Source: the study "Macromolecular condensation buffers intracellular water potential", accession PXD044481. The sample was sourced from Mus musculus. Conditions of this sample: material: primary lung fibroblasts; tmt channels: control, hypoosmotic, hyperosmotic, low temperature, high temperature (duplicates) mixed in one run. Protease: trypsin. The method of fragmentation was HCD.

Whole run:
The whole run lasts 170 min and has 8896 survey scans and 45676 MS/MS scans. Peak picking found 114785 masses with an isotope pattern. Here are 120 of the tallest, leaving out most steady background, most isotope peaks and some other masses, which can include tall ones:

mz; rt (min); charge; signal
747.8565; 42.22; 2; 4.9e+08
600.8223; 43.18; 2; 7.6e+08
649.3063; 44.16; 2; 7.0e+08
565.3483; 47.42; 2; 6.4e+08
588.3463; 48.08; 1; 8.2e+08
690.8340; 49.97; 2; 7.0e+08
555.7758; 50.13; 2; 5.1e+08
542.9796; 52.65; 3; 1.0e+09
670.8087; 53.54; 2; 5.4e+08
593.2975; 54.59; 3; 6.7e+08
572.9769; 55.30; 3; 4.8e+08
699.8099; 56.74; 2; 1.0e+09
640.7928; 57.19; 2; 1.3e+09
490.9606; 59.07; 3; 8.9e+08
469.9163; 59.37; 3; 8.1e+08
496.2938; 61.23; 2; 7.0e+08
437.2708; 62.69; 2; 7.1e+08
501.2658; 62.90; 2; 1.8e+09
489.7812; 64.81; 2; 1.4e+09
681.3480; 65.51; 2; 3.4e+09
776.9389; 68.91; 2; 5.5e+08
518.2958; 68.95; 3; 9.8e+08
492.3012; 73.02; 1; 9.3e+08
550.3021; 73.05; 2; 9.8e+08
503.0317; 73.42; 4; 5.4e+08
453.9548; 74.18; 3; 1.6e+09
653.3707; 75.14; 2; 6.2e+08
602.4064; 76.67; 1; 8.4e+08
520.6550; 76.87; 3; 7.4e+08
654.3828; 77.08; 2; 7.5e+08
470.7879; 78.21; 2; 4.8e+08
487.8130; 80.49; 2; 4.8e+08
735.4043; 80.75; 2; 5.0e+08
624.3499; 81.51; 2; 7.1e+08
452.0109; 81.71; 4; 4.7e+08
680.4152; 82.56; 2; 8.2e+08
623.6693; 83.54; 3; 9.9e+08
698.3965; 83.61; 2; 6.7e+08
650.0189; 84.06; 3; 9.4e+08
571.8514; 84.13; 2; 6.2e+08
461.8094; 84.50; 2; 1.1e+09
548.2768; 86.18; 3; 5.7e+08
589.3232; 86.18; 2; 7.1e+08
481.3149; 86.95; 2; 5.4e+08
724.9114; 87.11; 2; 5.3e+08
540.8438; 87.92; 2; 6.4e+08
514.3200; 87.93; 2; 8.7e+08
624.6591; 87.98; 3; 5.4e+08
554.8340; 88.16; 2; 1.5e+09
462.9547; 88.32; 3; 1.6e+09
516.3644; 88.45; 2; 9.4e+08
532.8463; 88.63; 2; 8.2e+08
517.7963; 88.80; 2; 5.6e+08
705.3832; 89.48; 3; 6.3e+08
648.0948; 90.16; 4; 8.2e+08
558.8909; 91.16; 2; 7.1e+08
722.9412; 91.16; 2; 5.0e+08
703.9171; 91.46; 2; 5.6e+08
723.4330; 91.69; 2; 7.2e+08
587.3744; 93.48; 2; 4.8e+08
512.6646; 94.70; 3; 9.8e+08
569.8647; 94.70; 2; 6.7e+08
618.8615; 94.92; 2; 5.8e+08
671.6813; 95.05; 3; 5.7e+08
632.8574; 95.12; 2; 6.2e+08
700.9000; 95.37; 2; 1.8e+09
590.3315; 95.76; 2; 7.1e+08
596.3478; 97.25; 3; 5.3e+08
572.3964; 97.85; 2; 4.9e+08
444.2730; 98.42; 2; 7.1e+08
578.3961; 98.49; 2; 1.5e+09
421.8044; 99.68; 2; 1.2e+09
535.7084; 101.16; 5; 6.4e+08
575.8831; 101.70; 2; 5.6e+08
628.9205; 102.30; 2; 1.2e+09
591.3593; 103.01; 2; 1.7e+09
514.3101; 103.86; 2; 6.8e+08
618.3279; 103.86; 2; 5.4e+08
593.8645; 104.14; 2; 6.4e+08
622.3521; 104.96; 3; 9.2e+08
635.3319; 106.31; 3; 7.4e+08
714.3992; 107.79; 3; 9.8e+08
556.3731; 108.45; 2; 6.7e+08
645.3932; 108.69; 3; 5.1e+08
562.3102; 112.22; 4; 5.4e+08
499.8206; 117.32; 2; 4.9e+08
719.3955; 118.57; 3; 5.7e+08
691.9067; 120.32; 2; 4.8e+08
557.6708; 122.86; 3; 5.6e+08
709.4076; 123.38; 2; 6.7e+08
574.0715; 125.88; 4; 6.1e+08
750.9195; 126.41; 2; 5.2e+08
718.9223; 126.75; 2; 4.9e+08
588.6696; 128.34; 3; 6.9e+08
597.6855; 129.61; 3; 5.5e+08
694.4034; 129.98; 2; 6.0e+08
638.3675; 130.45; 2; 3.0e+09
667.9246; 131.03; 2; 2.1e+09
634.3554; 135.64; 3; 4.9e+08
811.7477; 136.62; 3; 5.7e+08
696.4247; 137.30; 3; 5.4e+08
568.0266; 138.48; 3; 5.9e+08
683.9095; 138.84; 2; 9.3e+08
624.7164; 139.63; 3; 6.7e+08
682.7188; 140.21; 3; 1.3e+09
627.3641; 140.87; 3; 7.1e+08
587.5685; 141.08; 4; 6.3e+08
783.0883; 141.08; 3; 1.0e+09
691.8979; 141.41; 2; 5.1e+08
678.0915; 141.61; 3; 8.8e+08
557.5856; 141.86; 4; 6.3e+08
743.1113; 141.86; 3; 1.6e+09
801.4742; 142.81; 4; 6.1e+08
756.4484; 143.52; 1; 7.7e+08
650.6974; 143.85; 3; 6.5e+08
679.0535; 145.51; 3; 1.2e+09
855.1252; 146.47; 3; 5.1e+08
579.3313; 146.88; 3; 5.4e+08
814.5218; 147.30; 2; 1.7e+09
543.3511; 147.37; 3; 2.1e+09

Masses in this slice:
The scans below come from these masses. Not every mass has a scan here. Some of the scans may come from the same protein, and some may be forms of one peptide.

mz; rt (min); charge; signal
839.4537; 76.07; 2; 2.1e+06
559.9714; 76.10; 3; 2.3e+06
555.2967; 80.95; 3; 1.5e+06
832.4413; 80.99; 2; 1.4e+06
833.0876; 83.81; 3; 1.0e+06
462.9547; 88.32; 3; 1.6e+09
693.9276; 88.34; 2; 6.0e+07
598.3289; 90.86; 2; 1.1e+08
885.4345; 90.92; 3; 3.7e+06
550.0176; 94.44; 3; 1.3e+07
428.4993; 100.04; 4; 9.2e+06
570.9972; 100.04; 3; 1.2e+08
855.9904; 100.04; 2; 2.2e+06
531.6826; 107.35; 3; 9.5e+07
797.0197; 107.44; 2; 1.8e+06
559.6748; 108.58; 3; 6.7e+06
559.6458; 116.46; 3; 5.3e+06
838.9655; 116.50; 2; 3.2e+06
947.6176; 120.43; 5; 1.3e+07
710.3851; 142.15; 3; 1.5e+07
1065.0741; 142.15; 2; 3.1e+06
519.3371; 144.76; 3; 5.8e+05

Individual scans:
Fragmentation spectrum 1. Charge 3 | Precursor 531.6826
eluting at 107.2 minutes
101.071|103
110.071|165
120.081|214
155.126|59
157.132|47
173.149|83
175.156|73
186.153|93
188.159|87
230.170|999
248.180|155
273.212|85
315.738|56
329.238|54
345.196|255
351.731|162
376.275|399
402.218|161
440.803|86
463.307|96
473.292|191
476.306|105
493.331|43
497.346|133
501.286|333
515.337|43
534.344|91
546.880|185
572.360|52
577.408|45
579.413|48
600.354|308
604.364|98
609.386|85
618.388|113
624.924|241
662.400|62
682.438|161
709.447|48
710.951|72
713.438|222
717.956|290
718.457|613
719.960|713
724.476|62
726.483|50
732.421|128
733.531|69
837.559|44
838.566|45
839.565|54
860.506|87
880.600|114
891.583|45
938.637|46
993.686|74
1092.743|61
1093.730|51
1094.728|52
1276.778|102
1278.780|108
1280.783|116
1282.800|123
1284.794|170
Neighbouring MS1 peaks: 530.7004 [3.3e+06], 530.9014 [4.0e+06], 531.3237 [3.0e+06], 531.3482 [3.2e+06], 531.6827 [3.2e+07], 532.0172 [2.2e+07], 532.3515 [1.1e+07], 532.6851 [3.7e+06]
Proposed peptide: [TMT6plex]-DGVVLFK[TMT6plex]K[TMT6plex]
Confidence: high
Lower-ranked matches: none close
Protein: Protein disulfide-isomerase (P4hb, P09103)
What each peak is:
- intact tag, 230.17
- y1, 376.28
- b3, 501.29
- b4, 600.35
- b1, 345.20
- y7++, 624.92
- b5, 713.44
- imm. F, 120.08
- a3, 473.29
- y5++, 546.88
- b2, 402.22
- y4++, 497.35
- y3, 880.60
- b6, 860.51
- y3++, 440.80
- b7++, 609.39
- y4, 993.69
- y2, 733.53
- y5, 1092.74
- a4, 572.36

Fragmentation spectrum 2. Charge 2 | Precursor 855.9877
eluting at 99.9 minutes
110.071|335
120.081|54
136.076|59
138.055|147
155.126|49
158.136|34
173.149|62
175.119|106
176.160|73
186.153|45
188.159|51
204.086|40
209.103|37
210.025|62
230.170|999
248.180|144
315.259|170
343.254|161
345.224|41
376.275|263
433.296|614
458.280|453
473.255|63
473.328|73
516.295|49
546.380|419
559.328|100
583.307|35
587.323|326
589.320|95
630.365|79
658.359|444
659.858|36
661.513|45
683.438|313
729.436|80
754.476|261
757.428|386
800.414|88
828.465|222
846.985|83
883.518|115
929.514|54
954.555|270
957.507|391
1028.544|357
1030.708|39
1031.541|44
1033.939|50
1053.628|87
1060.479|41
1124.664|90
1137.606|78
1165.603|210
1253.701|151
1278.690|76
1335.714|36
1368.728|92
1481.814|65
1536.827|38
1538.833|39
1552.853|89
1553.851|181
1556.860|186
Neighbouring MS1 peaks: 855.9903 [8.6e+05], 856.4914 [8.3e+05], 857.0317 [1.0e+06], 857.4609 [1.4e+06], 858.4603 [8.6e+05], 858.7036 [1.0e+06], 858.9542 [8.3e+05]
Proposed peptide: [TMT6plex]-LDEAVAEAHLGK[TMT6plex]
Confidence: fairly high
Lower-ranked matches: none close
Protein: Adenosylhomocysteinase (Ahcy, P50247)
What each peak is:
- intact tag, 230.17
- y2, 433.30
- b2, 458.28
- b4, 658.36
- y3, 546.38
- b7, 957.51
- b5, 757.43
- b8, 1028.54
- imm. H, 110.07
- b3, 587.32
- y4, 683.44
- y7, 954.56
- y1, 376.28
- y5, 754.48
- b6, 828.47
- b9, 1165.60
- a1, 315.26
- b1, 343.25
- y10, 1253.70
- y6, 883.52
- a3, 559.33
- y11, 1368.73
- y9, 1124.66
- y8, 1053.63
- p-H2O++, 846.99
- a5, 729.44
- a4, 630.37
- a9, 1137.61
- b10, 1278.69
- a7, 929.51
- AH internal, 209.10
- b11, 1335.71
- b9++, 583.31

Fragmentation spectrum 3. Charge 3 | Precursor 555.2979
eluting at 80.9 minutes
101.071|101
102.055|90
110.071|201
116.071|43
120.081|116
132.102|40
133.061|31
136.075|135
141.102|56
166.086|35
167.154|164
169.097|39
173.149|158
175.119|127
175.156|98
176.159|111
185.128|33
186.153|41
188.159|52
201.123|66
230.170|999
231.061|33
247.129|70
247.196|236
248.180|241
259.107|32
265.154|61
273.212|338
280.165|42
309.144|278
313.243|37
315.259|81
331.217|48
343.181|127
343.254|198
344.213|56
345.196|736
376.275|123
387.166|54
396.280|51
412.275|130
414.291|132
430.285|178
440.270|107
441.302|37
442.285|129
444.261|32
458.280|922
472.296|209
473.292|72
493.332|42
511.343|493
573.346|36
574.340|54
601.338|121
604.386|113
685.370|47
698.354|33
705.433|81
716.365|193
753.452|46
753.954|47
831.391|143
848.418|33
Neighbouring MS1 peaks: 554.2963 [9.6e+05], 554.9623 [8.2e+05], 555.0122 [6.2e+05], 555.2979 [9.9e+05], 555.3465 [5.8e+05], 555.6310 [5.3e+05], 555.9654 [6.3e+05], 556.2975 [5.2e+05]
Proposed peptide: [TMT6plex]-LEEDDQTK[TMT6plex]DI
Confidence: high
Lower-ranked matches: none close
Protein: YEATS domain-containing protein 4 (Yeats4, Q9CR11)
What each peak is:
- intact tag, 230.17
- b2, 472.30
- b1, 343.25
- b4, 716.37
- b5, 831.39
- b3, 601.34
- y3, 604.39
- imm. Q, 101.07
- imm. E, 102.06
- a1, 315.26
- y4, 705.43
- y2, 247.13
- y4-H2O++, 344.21
- y1, 132.10
- a3, 573.35
- b4-H2O, 698.35

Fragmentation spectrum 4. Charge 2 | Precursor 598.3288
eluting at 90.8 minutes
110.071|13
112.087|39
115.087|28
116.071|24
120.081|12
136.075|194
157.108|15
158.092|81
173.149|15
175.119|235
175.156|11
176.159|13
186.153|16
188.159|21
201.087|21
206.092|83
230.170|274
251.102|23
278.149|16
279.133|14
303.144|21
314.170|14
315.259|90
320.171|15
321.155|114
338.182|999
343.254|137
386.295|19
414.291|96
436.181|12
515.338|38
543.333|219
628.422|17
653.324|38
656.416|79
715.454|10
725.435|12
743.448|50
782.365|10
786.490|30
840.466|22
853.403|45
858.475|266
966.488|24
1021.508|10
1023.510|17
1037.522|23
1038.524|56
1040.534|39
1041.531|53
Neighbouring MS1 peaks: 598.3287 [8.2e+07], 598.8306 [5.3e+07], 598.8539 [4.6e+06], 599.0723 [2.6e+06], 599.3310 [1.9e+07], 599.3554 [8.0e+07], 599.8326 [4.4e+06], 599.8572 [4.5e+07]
Proposed peptide: [TMT6plex]-LAELSDYR
Confidence: high
Lower-ranked matches: none close
Protein: RNA-binding protein 14 (Rbm14, Q8C2Q3)
What each peak is:
- y2, 338.18
- intact tag, 230.17
- b6, 858.48
- y1, 175.12
- b3, 543.33
- imm. Y, 136.08
- b1, 343.25
- y2-NH3, 321.16
- b2, 414.29
- a1, 315.26
- y1-NH3, 158.09
- b4, 656.42
- b5, 743.45
- y7, 853.40
- imm. R-NH3, 112.09
- y5, 653.32
- a3, 515.34
- b6-H2O, 840.47
- AE internal, 201.09
- a2, 386.30
- a4, 628.42
- y1-H2O, 157.11
- y2-H2O, 320.17
- AEL internal, 314.17
- y3-NH3, 436.18
- b5-H2O, 725.44
- a5, 715.45
- y6, 782.37

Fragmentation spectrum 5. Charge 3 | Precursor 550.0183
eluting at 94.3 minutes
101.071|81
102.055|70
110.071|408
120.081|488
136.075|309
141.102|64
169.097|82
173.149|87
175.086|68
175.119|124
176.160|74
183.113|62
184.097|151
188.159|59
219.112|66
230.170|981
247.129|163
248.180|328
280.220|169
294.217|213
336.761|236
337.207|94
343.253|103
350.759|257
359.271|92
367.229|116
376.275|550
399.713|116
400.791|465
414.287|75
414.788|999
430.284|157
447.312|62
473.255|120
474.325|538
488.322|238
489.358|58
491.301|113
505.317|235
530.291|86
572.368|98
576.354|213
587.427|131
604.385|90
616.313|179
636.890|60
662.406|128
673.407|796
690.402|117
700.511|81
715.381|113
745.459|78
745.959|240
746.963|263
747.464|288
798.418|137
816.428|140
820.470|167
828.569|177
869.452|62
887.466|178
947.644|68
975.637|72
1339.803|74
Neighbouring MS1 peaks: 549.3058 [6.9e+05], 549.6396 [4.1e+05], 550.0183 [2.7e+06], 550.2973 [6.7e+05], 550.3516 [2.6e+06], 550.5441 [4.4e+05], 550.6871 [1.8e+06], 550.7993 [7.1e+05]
Proposed peptide: [TMT6plex]-K[TMT6plex]LQFPAEK[TMT6plex]
Confidence: high
Lower-ranked matches: none close
Protein: Deoxynucleotidyltransferase terminal-interacting protein 2 (Dnttip2, Q8R2M2)
What each peak is:
- b3++, 414.79
- intact tag, 230.17
- y4, 673.41
- y1, 376.28
- imm. F, 120.08
- b2++, 350.76
- b4++, 488.32
- y2, 505.32
- y3, 576.35
- b1++, 294.22
- b3, 828.57
- y5, 820.47
- b1, 587.43
- b6++, 572.37
- y4++, 337.21
- imm. Q, 101.07
- b2, 700.51
- b4, 975.64
- imm. E, 102.06
- a4, 947.64
- b7++, 636.89

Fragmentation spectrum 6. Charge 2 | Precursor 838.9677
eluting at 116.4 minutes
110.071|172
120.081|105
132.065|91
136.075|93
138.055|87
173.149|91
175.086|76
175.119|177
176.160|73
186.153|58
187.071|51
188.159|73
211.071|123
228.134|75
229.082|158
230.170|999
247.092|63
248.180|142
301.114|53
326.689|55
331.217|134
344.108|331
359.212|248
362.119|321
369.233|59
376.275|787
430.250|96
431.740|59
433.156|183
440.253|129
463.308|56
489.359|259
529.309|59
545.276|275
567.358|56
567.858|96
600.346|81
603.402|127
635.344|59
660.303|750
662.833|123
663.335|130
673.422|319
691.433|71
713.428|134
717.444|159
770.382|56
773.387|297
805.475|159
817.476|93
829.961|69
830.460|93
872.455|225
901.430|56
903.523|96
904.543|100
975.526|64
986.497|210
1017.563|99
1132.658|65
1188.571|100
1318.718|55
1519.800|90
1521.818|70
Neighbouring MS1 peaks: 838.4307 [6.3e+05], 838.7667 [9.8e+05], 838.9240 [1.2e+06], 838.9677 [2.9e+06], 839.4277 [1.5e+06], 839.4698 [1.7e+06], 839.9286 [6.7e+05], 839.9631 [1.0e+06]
Proposed peptide: [TMT6plex]-EADDIVNW[Oxidation]LK[TMT6plex]
Confidence: fairly high
Lower-ranked matches: none close
Protein: Protein disulfide-isomerase (P4hb, P09103)
What each peak is:
- intact tag, 230.17
- y1, 376.28
- b4, 660.30
- y3-H2O, 673.42
- b5, 773.39
- b3, 545.28
- y2, 489.36
- b1, 359.21
- b6, 872.46
- b7, 986.50
- y4, 805.48
- a1, 331.22
- b8, 1188.57
- y5, 904.54
- b2, 430.25
- p-NH3++, 830.46
- y3, 691.43
- p-H2O++, 829.96
- y7, 1132.66
- y9, 1318.72
- AD internal, 187.07

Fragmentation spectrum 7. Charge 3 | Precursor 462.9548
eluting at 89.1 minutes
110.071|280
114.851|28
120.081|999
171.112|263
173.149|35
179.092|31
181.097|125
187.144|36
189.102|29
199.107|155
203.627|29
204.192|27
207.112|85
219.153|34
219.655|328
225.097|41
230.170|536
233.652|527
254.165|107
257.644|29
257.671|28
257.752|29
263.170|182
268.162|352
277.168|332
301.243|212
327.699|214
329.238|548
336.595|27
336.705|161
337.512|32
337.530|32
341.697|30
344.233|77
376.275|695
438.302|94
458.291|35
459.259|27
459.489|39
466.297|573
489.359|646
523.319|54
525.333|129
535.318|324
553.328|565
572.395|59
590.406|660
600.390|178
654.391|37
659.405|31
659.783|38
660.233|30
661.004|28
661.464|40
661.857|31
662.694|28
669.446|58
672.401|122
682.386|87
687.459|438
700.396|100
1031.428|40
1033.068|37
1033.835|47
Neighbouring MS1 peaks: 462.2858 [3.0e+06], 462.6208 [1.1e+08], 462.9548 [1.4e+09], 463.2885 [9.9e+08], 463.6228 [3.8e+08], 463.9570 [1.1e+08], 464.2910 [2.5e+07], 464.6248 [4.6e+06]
Proposed peptide: [TMT6plex]-VHSFPTLK[TMT6plex]
Confidence: high
Lower-ranked matches: none close
Protein: Protein disulfide-isomerase (P4hb, P09103)
What each peak is:
- imm. F, 120.08
- y1, 376.28
- y3, 590.41
- y2, 489.36
- b2, 466.30
- b3, 553.33
- b1, 329.24
- intact tag, 230.17
- b2++, 233.65
- y4, 687.46
- b3-H2O++, 268.16
- b3++, 277.17
- b3-H2O, 535.32
- imm. H, 110.07
- PT-CO internal, 171.11
- a1, 301.24
- PT internal, 199.11
- a3, 525.33
- PT-H2O internal, 181.10
- a4, 672.40
- b4, 700.40
- a2, 438.30
- b4-H2O, 682.39
- y4++, 344.23
- y3-H2O, 572.40
- y4-H2O, 669.45
- HS internal, 225.10
- b4-H2O++, 341.70
- FPTL internal, 459.26

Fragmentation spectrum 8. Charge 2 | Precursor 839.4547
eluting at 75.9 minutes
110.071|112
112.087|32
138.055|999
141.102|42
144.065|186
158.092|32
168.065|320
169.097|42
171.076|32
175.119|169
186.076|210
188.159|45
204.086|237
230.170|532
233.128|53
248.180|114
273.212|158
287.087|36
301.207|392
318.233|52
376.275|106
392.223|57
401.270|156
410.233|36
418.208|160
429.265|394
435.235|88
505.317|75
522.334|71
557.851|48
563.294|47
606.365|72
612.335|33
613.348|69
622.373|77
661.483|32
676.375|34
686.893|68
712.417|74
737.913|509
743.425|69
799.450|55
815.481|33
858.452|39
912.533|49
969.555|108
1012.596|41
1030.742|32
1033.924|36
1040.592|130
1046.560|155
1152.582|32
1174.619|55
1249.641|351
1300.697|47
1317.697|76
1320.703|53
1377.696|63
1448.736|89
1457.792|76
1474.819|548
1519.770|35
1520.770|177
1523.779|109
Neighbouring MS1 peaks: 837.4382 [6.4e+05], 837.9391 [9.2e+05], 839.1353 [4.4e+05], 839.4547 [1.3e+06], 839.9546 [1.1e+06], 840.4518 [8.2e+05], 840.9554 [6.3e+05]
Proposed peptide: [TMT6plex]-AQPSVSLGAPYR with O-linked sugar of composition HexNAc1 (+203.079 Da) (unlocalised)
Confidence: fairly high
Lower-ranked matches: none close
Protein: RNA-binding protein 14 (Rbm14, Q8C2Q3)
What each peak is:
- ox HexNAc fragment, 138.06
- Y0, 1474.82
- intact tag, 230.17
- Y0++, 737.91
- b2, 429.27
- b1, 301.21
- ox HexNAc-2H2O, 168.07
- ox HexNAc, 204.09
- ox HexNAc-H2O, 186.08
- ox HexNAc fragment, 144.07
- y1, 175.12
- y3-NH3, 418.21
- a1, 273.21
- a2, 401.27
- y10, 1046.56
- b9, 1040.59
- b8, 969.56
- y3, 435.24
- b5, 712.42
- b4, 613.35
- y11, 1174.62
- b6, 799.45
- b7, 912.53
- y5, 563.29
- b11, 1300.70
- AP-CO internal, 141.10
- AP internal, 169.10
- a9, 1012.60
- y6, 676.38
- y1-NH3, 158.09
- imm. R-NH3, 112.09

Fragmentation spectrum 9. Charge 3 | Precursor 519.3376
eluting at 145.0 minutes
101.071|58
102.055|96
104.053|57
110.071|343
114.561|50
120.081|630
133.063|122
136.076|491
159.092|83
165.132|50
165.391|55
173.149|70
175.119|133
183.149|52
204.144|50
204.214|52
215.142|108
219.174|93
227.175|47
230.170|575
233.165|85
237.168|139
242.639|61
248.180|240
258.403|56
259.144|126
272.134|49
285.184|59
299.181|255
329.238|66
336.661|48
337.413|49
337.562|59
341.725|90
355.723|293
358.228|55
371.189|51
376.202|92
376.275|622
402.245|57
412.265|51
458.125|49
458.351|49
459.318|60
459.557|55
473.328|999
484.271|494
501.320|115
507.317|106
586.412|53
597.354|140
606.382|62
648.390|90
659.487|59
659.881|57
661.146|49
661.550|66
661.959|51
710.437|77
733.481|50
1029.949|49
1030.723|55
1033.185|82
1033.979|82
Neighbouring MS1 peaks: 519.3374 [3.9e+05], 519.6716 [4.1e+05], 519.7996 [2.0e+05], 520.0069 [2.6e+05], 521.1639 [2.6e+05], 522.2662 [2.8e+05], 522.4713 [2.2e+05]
Proposed peptide: [TMT6plex]-TH[Oxidation]ILLFLPK[TMT6plex]
Confidence: medium
Lower-ranked matches: none close
Protein: Protein disulfide-isomerase (P4hb, P09103), if the peptide is right
What each peak is:
- y2, 473.33
- imm. F, 120.08
- y1, 376.28
- intact tag, 230.17
- b2, 484.27
- imm. H, 110.07
- b4++, 355.72
- b3++, 299.18
- b3, 597.35
- y2++, 237.17
- b4, 710.44
- b2++, 242.64
- y3, 586.41
- b5++, 412.27
- y4, 733.48
- IL internal, 227.18

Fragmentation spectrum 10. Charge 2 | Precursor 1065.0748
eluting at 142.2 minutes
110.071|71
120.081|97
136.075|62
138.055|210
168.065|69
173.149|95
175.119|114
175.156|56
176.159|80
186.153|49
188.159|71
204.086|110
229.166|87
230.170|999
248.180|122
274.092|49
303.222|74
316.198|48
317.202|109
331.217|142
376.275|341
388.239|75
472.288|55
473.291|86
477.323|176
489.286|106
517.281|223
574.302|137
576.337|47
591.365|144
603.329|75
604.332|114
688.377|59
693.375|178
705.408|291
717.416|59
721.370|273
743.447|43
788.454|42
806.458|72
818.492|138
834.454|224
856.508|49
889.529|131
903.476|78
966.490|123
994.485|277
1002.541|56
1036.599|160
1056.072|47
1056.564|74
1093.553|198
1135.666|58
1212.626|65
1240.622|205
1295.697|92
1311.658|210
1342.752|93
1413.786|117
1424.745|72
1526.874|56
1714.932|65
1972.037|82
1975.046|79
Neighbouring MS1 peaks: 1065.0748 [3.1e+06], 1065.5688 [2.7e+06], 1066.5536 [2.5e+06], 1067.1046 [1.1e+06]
Proposed peptide: [TMT6plex]-TGEGFLC[Carbamidomethyl]VFAINNTK[TMT6plex]
Confidence: high
Lower-ranked matches: none close
Protein: GTPase KRas (Kras, P32883) (or a close relative)
What each peak is:
- intact tag, 230.17
- y1, 376.28
- y4, 705.41
- b7, 994.49
- b5, 721.37
- b6, 834.45
- b3, 517.28
- b10, 1311.66
- b9, 1240.62
- b8, 1093.55
- a5, 693.38
- y2, 477.32
- y7, 1036.60
- y3, 591.37
- b1, 331.22
- y5, 818.49
- b4, 574.30
- y6, 889.53
- a7, 966.49
- a3, 489.29
- imm. F, 120.08
- y9, 1295.70
- b2, 388.24
- a1, 303.22
- p-NH3++, 1056.56
- b11, 1424.75
- a6, 806.46
- a9, 1212.63
- y4-NH3, 688.38
- y8, 1135.67
- p-H2O++, 1056.07
Likely also present: [TMT6plex]-SVGMIAGGTGITPMLQVIR [z=2] - y1 175.12, b3 473.29, b4 604.33, b5 717.42, b6 788.45, y7 856.51, y13 1342.75, y14 1413.79, y15 1526.87, y17 1714.93

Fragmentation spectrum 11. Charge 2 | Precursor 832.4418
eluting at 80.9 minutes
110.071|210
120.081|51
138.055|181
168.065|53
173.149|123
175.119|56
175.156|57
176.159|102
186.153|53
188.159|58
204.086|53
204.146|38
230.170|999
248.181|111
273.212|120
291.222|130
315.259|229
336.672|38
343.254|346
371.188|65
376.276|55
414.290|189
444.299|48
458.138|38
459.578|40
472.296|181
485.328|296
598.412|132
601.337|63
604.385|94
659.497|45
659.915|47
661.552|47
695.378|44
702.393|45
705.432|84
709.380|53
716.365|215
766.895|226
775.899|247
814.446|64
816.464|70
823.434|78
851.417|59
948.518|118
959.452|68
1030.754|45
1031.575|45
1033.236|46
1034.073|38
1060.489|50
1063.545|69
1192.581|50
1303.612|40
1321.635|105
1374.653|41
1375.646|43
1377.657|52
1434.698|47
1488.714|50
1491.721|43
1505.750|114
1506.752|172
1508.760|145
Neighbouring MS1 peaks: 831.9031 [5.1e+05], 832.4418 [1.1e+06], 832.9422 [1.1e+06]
The same neutral mass as scan 3, in a different charge state and at about the same time. Shared peaks include scan 3's b1, b2, b3, b4, y3 and y4.
Proposed peptide: [TMT6plex]-LEEDDQTK[TMT6plex]DI
Confidence: high
Lower-ranked matches: none close
Protein: YEATS domain-containing protein 4 (Yeats4, Q9CR11)
What each peak is:
- intact tag, 230.17
- b1, 343.25
- a1, 315.26
- b9++, 766.90
- b4, 716.37
- b2, 472.30
- y6, 948.52
- y9, 1321.64
- y3, 604.39
- y4, 705.43
- p-H2O++, 823.43
- y5-NH3, 816.46
- y7, 1063.55
- b6, 959.45
- b3, 601.34
- b8++, 709.38
- y8, 1192.58
- b7, 1060.49
- a2, 444.30
- DQTK[TMT6plex] internal, 702.39
- y9-H2O, 1303.61

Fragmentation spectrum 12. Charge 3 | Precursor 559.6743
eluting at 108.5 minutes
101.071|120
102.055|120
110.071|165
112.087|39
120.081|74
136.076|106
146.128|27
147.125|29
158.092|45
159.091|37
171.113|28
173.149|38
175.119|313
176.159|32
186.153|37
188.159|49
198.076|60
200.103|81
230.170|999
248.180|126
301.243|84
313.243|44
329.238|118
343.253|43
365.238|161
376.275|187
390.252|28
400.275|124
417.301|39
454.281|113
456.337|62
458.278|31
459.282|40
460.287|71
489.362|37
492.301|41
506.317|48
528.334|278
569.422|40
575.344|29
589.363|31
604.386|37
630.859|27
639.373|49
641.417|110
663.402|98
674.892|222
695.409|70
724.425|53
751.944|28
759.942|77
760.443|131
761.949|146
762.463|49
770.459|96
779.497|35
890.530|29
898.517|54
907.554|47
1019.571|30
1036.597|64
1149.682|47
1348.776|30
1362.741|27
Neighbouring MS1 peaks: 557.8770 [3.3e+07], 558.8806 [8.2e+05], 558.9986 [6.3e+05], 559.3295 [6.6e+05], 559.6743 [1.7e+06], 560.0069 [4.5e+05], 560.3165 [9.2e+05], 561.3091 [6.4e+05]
Proposed peptide: [TMT6plex]-ALNIFDRELK[TMT6plex]
Confidence: fairly high
Lower-ranked matches: none close
Protein: Arginine-hydroxylase NDUFAF5, mitochondrial (Ndufaf5, A2APY7)
What each peak is:
- intact tag, 230.17
- b3, 528.33
- y1, 376.28
- imm. E, 102.06
- b4, 641.42
- imm. F, 120.08
- y6, 1036.60
- y7, 1149.68
- imm. R-NH3, 112.09
- y2, 489.36
- y6-NH3, 1019.57
- y7++, 575.34

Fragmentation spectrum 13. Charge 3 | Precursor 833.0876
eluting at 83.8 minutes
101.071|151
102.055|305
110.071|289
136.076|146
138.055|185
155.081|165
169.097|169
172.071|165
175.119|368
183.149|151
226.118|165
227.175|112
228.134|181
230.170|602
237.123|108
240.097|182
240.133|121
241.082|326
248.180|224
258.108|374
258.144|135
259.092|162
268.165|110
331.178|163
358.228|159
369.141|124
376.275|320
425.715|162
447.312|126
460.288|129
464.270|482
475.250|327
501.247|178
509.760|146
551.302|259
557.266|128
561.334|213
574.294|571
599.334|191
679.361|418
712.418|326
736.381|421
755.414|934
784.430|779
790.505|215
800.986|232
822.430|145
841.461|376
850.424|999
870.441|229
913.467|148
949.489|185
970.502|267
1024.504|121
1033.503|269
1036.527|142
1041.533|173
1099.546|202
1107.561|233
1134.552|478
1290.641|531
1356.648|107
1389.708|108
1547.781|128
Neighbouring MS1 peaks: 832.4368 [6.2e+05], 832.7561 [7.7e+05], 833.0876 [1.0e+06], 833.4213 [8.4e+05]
Proposed peptide: [TMT6plex]-QGPSLEEEQEVQEPLPGSTGR with an M+1 precursor
Confidence: high
Lower-ranked matches: none close
Protein: Serine/threonine-protein kinase SIK1 (Sik1, Q60670)
What each peak is:
- y8, 784.43
- intact tag, 230.17
- y6, 574.29
- b6, 841.46
- y1, 175.12
- b5, 712.42
- imm. E, 102.06
- b7, 970.50
- b8, 1099.55
- b4, 599.33
- y10, 1041.53
- b1, 358.23
- imm. Q, 101.07
- y9, 913.47
- y6-NH3, 557.27
- y10-NH3, 1024.50
- LPG internal, 268.17
- b10, 1356.65

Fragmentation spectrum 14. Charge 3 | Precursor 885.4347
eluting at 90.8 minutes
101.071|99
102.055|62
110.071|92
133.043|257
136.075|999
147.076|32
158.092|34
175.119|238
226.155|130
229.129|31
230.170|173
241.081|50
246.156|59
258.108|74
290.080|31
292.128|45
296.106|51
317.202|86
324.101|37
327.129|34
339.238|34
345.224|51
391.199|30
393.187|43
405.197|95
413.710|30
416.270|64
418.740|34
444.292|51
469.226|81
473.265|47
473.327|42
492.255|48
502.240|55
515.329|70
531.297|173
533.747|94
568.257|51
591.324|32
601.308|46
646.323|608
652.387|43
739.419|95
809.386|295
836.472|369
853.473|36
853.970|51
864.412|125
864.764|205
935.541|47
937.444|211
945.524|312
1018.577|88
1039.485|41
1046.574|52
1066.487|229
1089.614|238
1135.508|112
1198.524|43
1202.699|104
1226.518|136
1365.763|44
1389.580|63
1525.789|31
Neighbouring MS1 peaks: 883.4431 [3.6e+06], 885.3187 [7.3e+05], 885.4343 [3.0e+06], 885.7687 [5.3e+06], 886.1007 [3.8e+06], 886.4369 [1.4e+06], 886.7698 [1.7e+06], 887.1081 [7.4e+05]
Proposed peptide: none found

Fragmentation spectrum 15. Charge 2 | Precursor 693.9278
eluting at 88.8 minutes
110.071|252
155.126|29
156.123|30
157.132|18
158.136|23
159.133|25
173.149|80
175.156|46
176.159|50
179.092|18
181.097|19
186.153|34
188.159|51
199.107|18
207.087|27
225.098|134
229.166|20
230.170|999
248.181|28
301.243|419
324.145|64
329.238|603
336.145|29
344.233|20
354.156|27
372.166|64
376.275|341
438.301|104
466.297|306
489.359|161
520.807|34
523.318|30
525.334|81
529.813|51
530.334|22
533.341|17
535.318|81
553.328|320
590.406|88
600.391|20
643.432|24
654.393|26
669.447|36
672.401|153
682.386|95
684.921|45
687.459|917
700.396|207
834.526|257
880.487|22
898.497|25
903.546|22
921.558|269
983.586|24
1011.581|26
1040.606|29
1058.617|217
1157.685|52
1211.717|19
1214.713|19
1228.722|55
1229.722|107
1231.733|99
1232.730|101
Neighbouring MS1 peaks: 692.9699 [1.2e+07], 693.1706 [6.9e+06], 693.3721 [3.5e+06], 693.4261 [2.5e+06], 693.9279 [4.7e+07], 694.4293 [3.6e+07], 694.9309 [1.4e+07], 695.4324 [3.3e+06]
The same neutral mass as scan 7, in a different charge state and at about the same time. Recurring here: scan 7's b2, b3, b4, y1, y2, y3, y4 and y4++.
Proposed peptide: [TMT6plex]-VHSFPTLK[TMT6plex]
Confidence: high
Lower-ranked matches: none close
Protein: Protein disulfide-isomerase (P4hb, P09103)
What each peak is:
- intact tag, 230.17
- y4, 687.46
- b1, 329.24
- a1, 301.24
- y1, 376.28
- b3, 553.33
- b2, 466.30
- y6, 921.56
- y5, 834.53
- imm. H, 110.07
- y7, 1058.62
- b4, 700.40
- y2, 489.36
- a4, 672.40
- HS internal, 225.10
- a2, 438.30
- b4-H2O, 682.39
- y3, 590.41
- b3-H2O, 535.32
- a3, 525.33
- HSF internal, 372.17
- y7++, 529.81
- p-H2O++, 684.92
- y4-H2O, 669.45
- y7-H2O++, 520.81
- y7-H2O, 1040.61
- HS-H2O internal, 207.09
- HSF-H2O internal, 354.16
- b7, 1011.58
- b6, 898.50
- a7, 983.59
- b6-H2O, 880.49
- y6-H2O, 903.55
- y4++, 344.23
- PT-H2O internal, 181.10
- PT internal, 199.11

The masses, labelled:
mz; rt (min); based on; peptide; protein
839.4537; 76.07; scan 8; [TMT6plex]-AQPSVSLGAPYR, carrying O-linked sugar of composition HexNAc1 (+203.079 Da) at an undetermined site; Rbm14
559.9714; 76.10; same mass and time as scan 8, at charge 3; [TMT6plex]-AQPSVSLGAPYR, carrying O-linked sugar of composition HexNAc1 (+203.079 Da) at an undetermined site; Rbm14
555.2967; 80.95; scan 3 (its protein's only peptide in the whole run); [TMT6plex]-LEEDDQTK[TMT6plex]DI; Yeats4 (rests on one peptide)
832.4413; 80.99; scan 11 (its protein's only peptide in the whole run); [TMT6plex]-LEEDDQTK[TMT6plex]DI; Yeats4 (rests on one peptide)
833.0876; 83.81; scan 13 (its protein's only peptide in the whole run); [TMT6plex]-QGPSLEEEQEVQEPLPGSTGR with an M+1 precursor; Sik1 (rests on one peptide)
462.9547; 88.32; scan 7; [TMT6plex]-VHSFPTLK[TMT6plex]; P4hb
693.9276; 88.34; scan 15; [TMT6plex]-VHSFPTLK[TMT6plex]; P4hb
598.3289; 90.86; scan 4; [TMT6plex]-LAELSDYR; Rbm14
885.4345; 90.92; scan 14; unknown; -
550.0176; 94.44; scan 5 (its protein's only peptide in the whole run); [TMT6plex]-K[TMT6plex]LQFPAEK[TMT6plex]; Dnttip2 (rests on one peptide)
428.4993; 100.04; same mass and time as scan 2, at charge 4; [TMT6plex]-LDEAVAEAHLGK[TMT6plex]; Ahcy
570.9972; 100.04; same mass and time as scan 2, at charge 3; [TMT6plex]-LDEAVAEAHLGK[TMT6plex]; Ahcy
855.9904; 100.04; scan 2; [TMT6plex]-LDEAVAEAHLGK[TMT6plex]; Ahcy
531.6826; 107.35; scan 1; [TMT6plex]-DGVVLFK[TMT6plex]K[TMT6plex]; P4hb
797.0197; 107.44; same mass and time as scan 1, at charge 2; [TMT6plex]-DGVVLFK[TMT6plex]K[TMT6plex]; P4hb
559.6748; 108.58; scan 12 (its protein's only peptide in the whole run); [TMT6plex]-ALNIFDRELK[TMT6plex]; Ndufaf5 (rests on one peptide)
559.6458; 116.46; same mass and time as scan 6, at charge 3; [TMT6plex]-EADDIVNW[Oxidation]LK[TMT6plex]; P4hb
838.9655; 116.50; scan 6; [TMT6plex]-EADDIVNW[Oxidation]LK[TMT6plex]; P4hb
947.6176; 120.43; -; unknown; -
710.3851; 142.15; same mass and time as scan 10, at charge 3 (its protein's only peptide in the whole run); [TMT6plex]-TGEGFLC[Carbamidomethyl]VFAINNTK[TMT6plex]; Kras (or a close relative) (rests on one peptide)
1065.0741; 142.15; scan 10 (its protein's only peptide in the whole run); [TMT6plex]-TGEGFLC[Carbamidomethyl]VFAINNTK[TMT6plex]; Kras (or a close relative) (rests on one peptide)
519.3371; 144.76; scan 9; [TMT6plex]-TH[Oxidation]ILLFLPK[TMT6plex] (uncertain); P4hb, if the peptide is right

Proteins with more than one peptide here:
- Scans 1, 6, 7 and 15: 3 peptides of Protein disulfide-isomerase (P4hb, P09103). These scans cover residues 123-132, 203-210 and 439-446 of its 509 residues. Scan 9 may belong here too.
- Scans 4 and 8: 2 peptides of RNA-binding protein 14 (Rbm14, Q8C2Q3). These scans cover residues 275-286 and 608-615 of its 669 residues.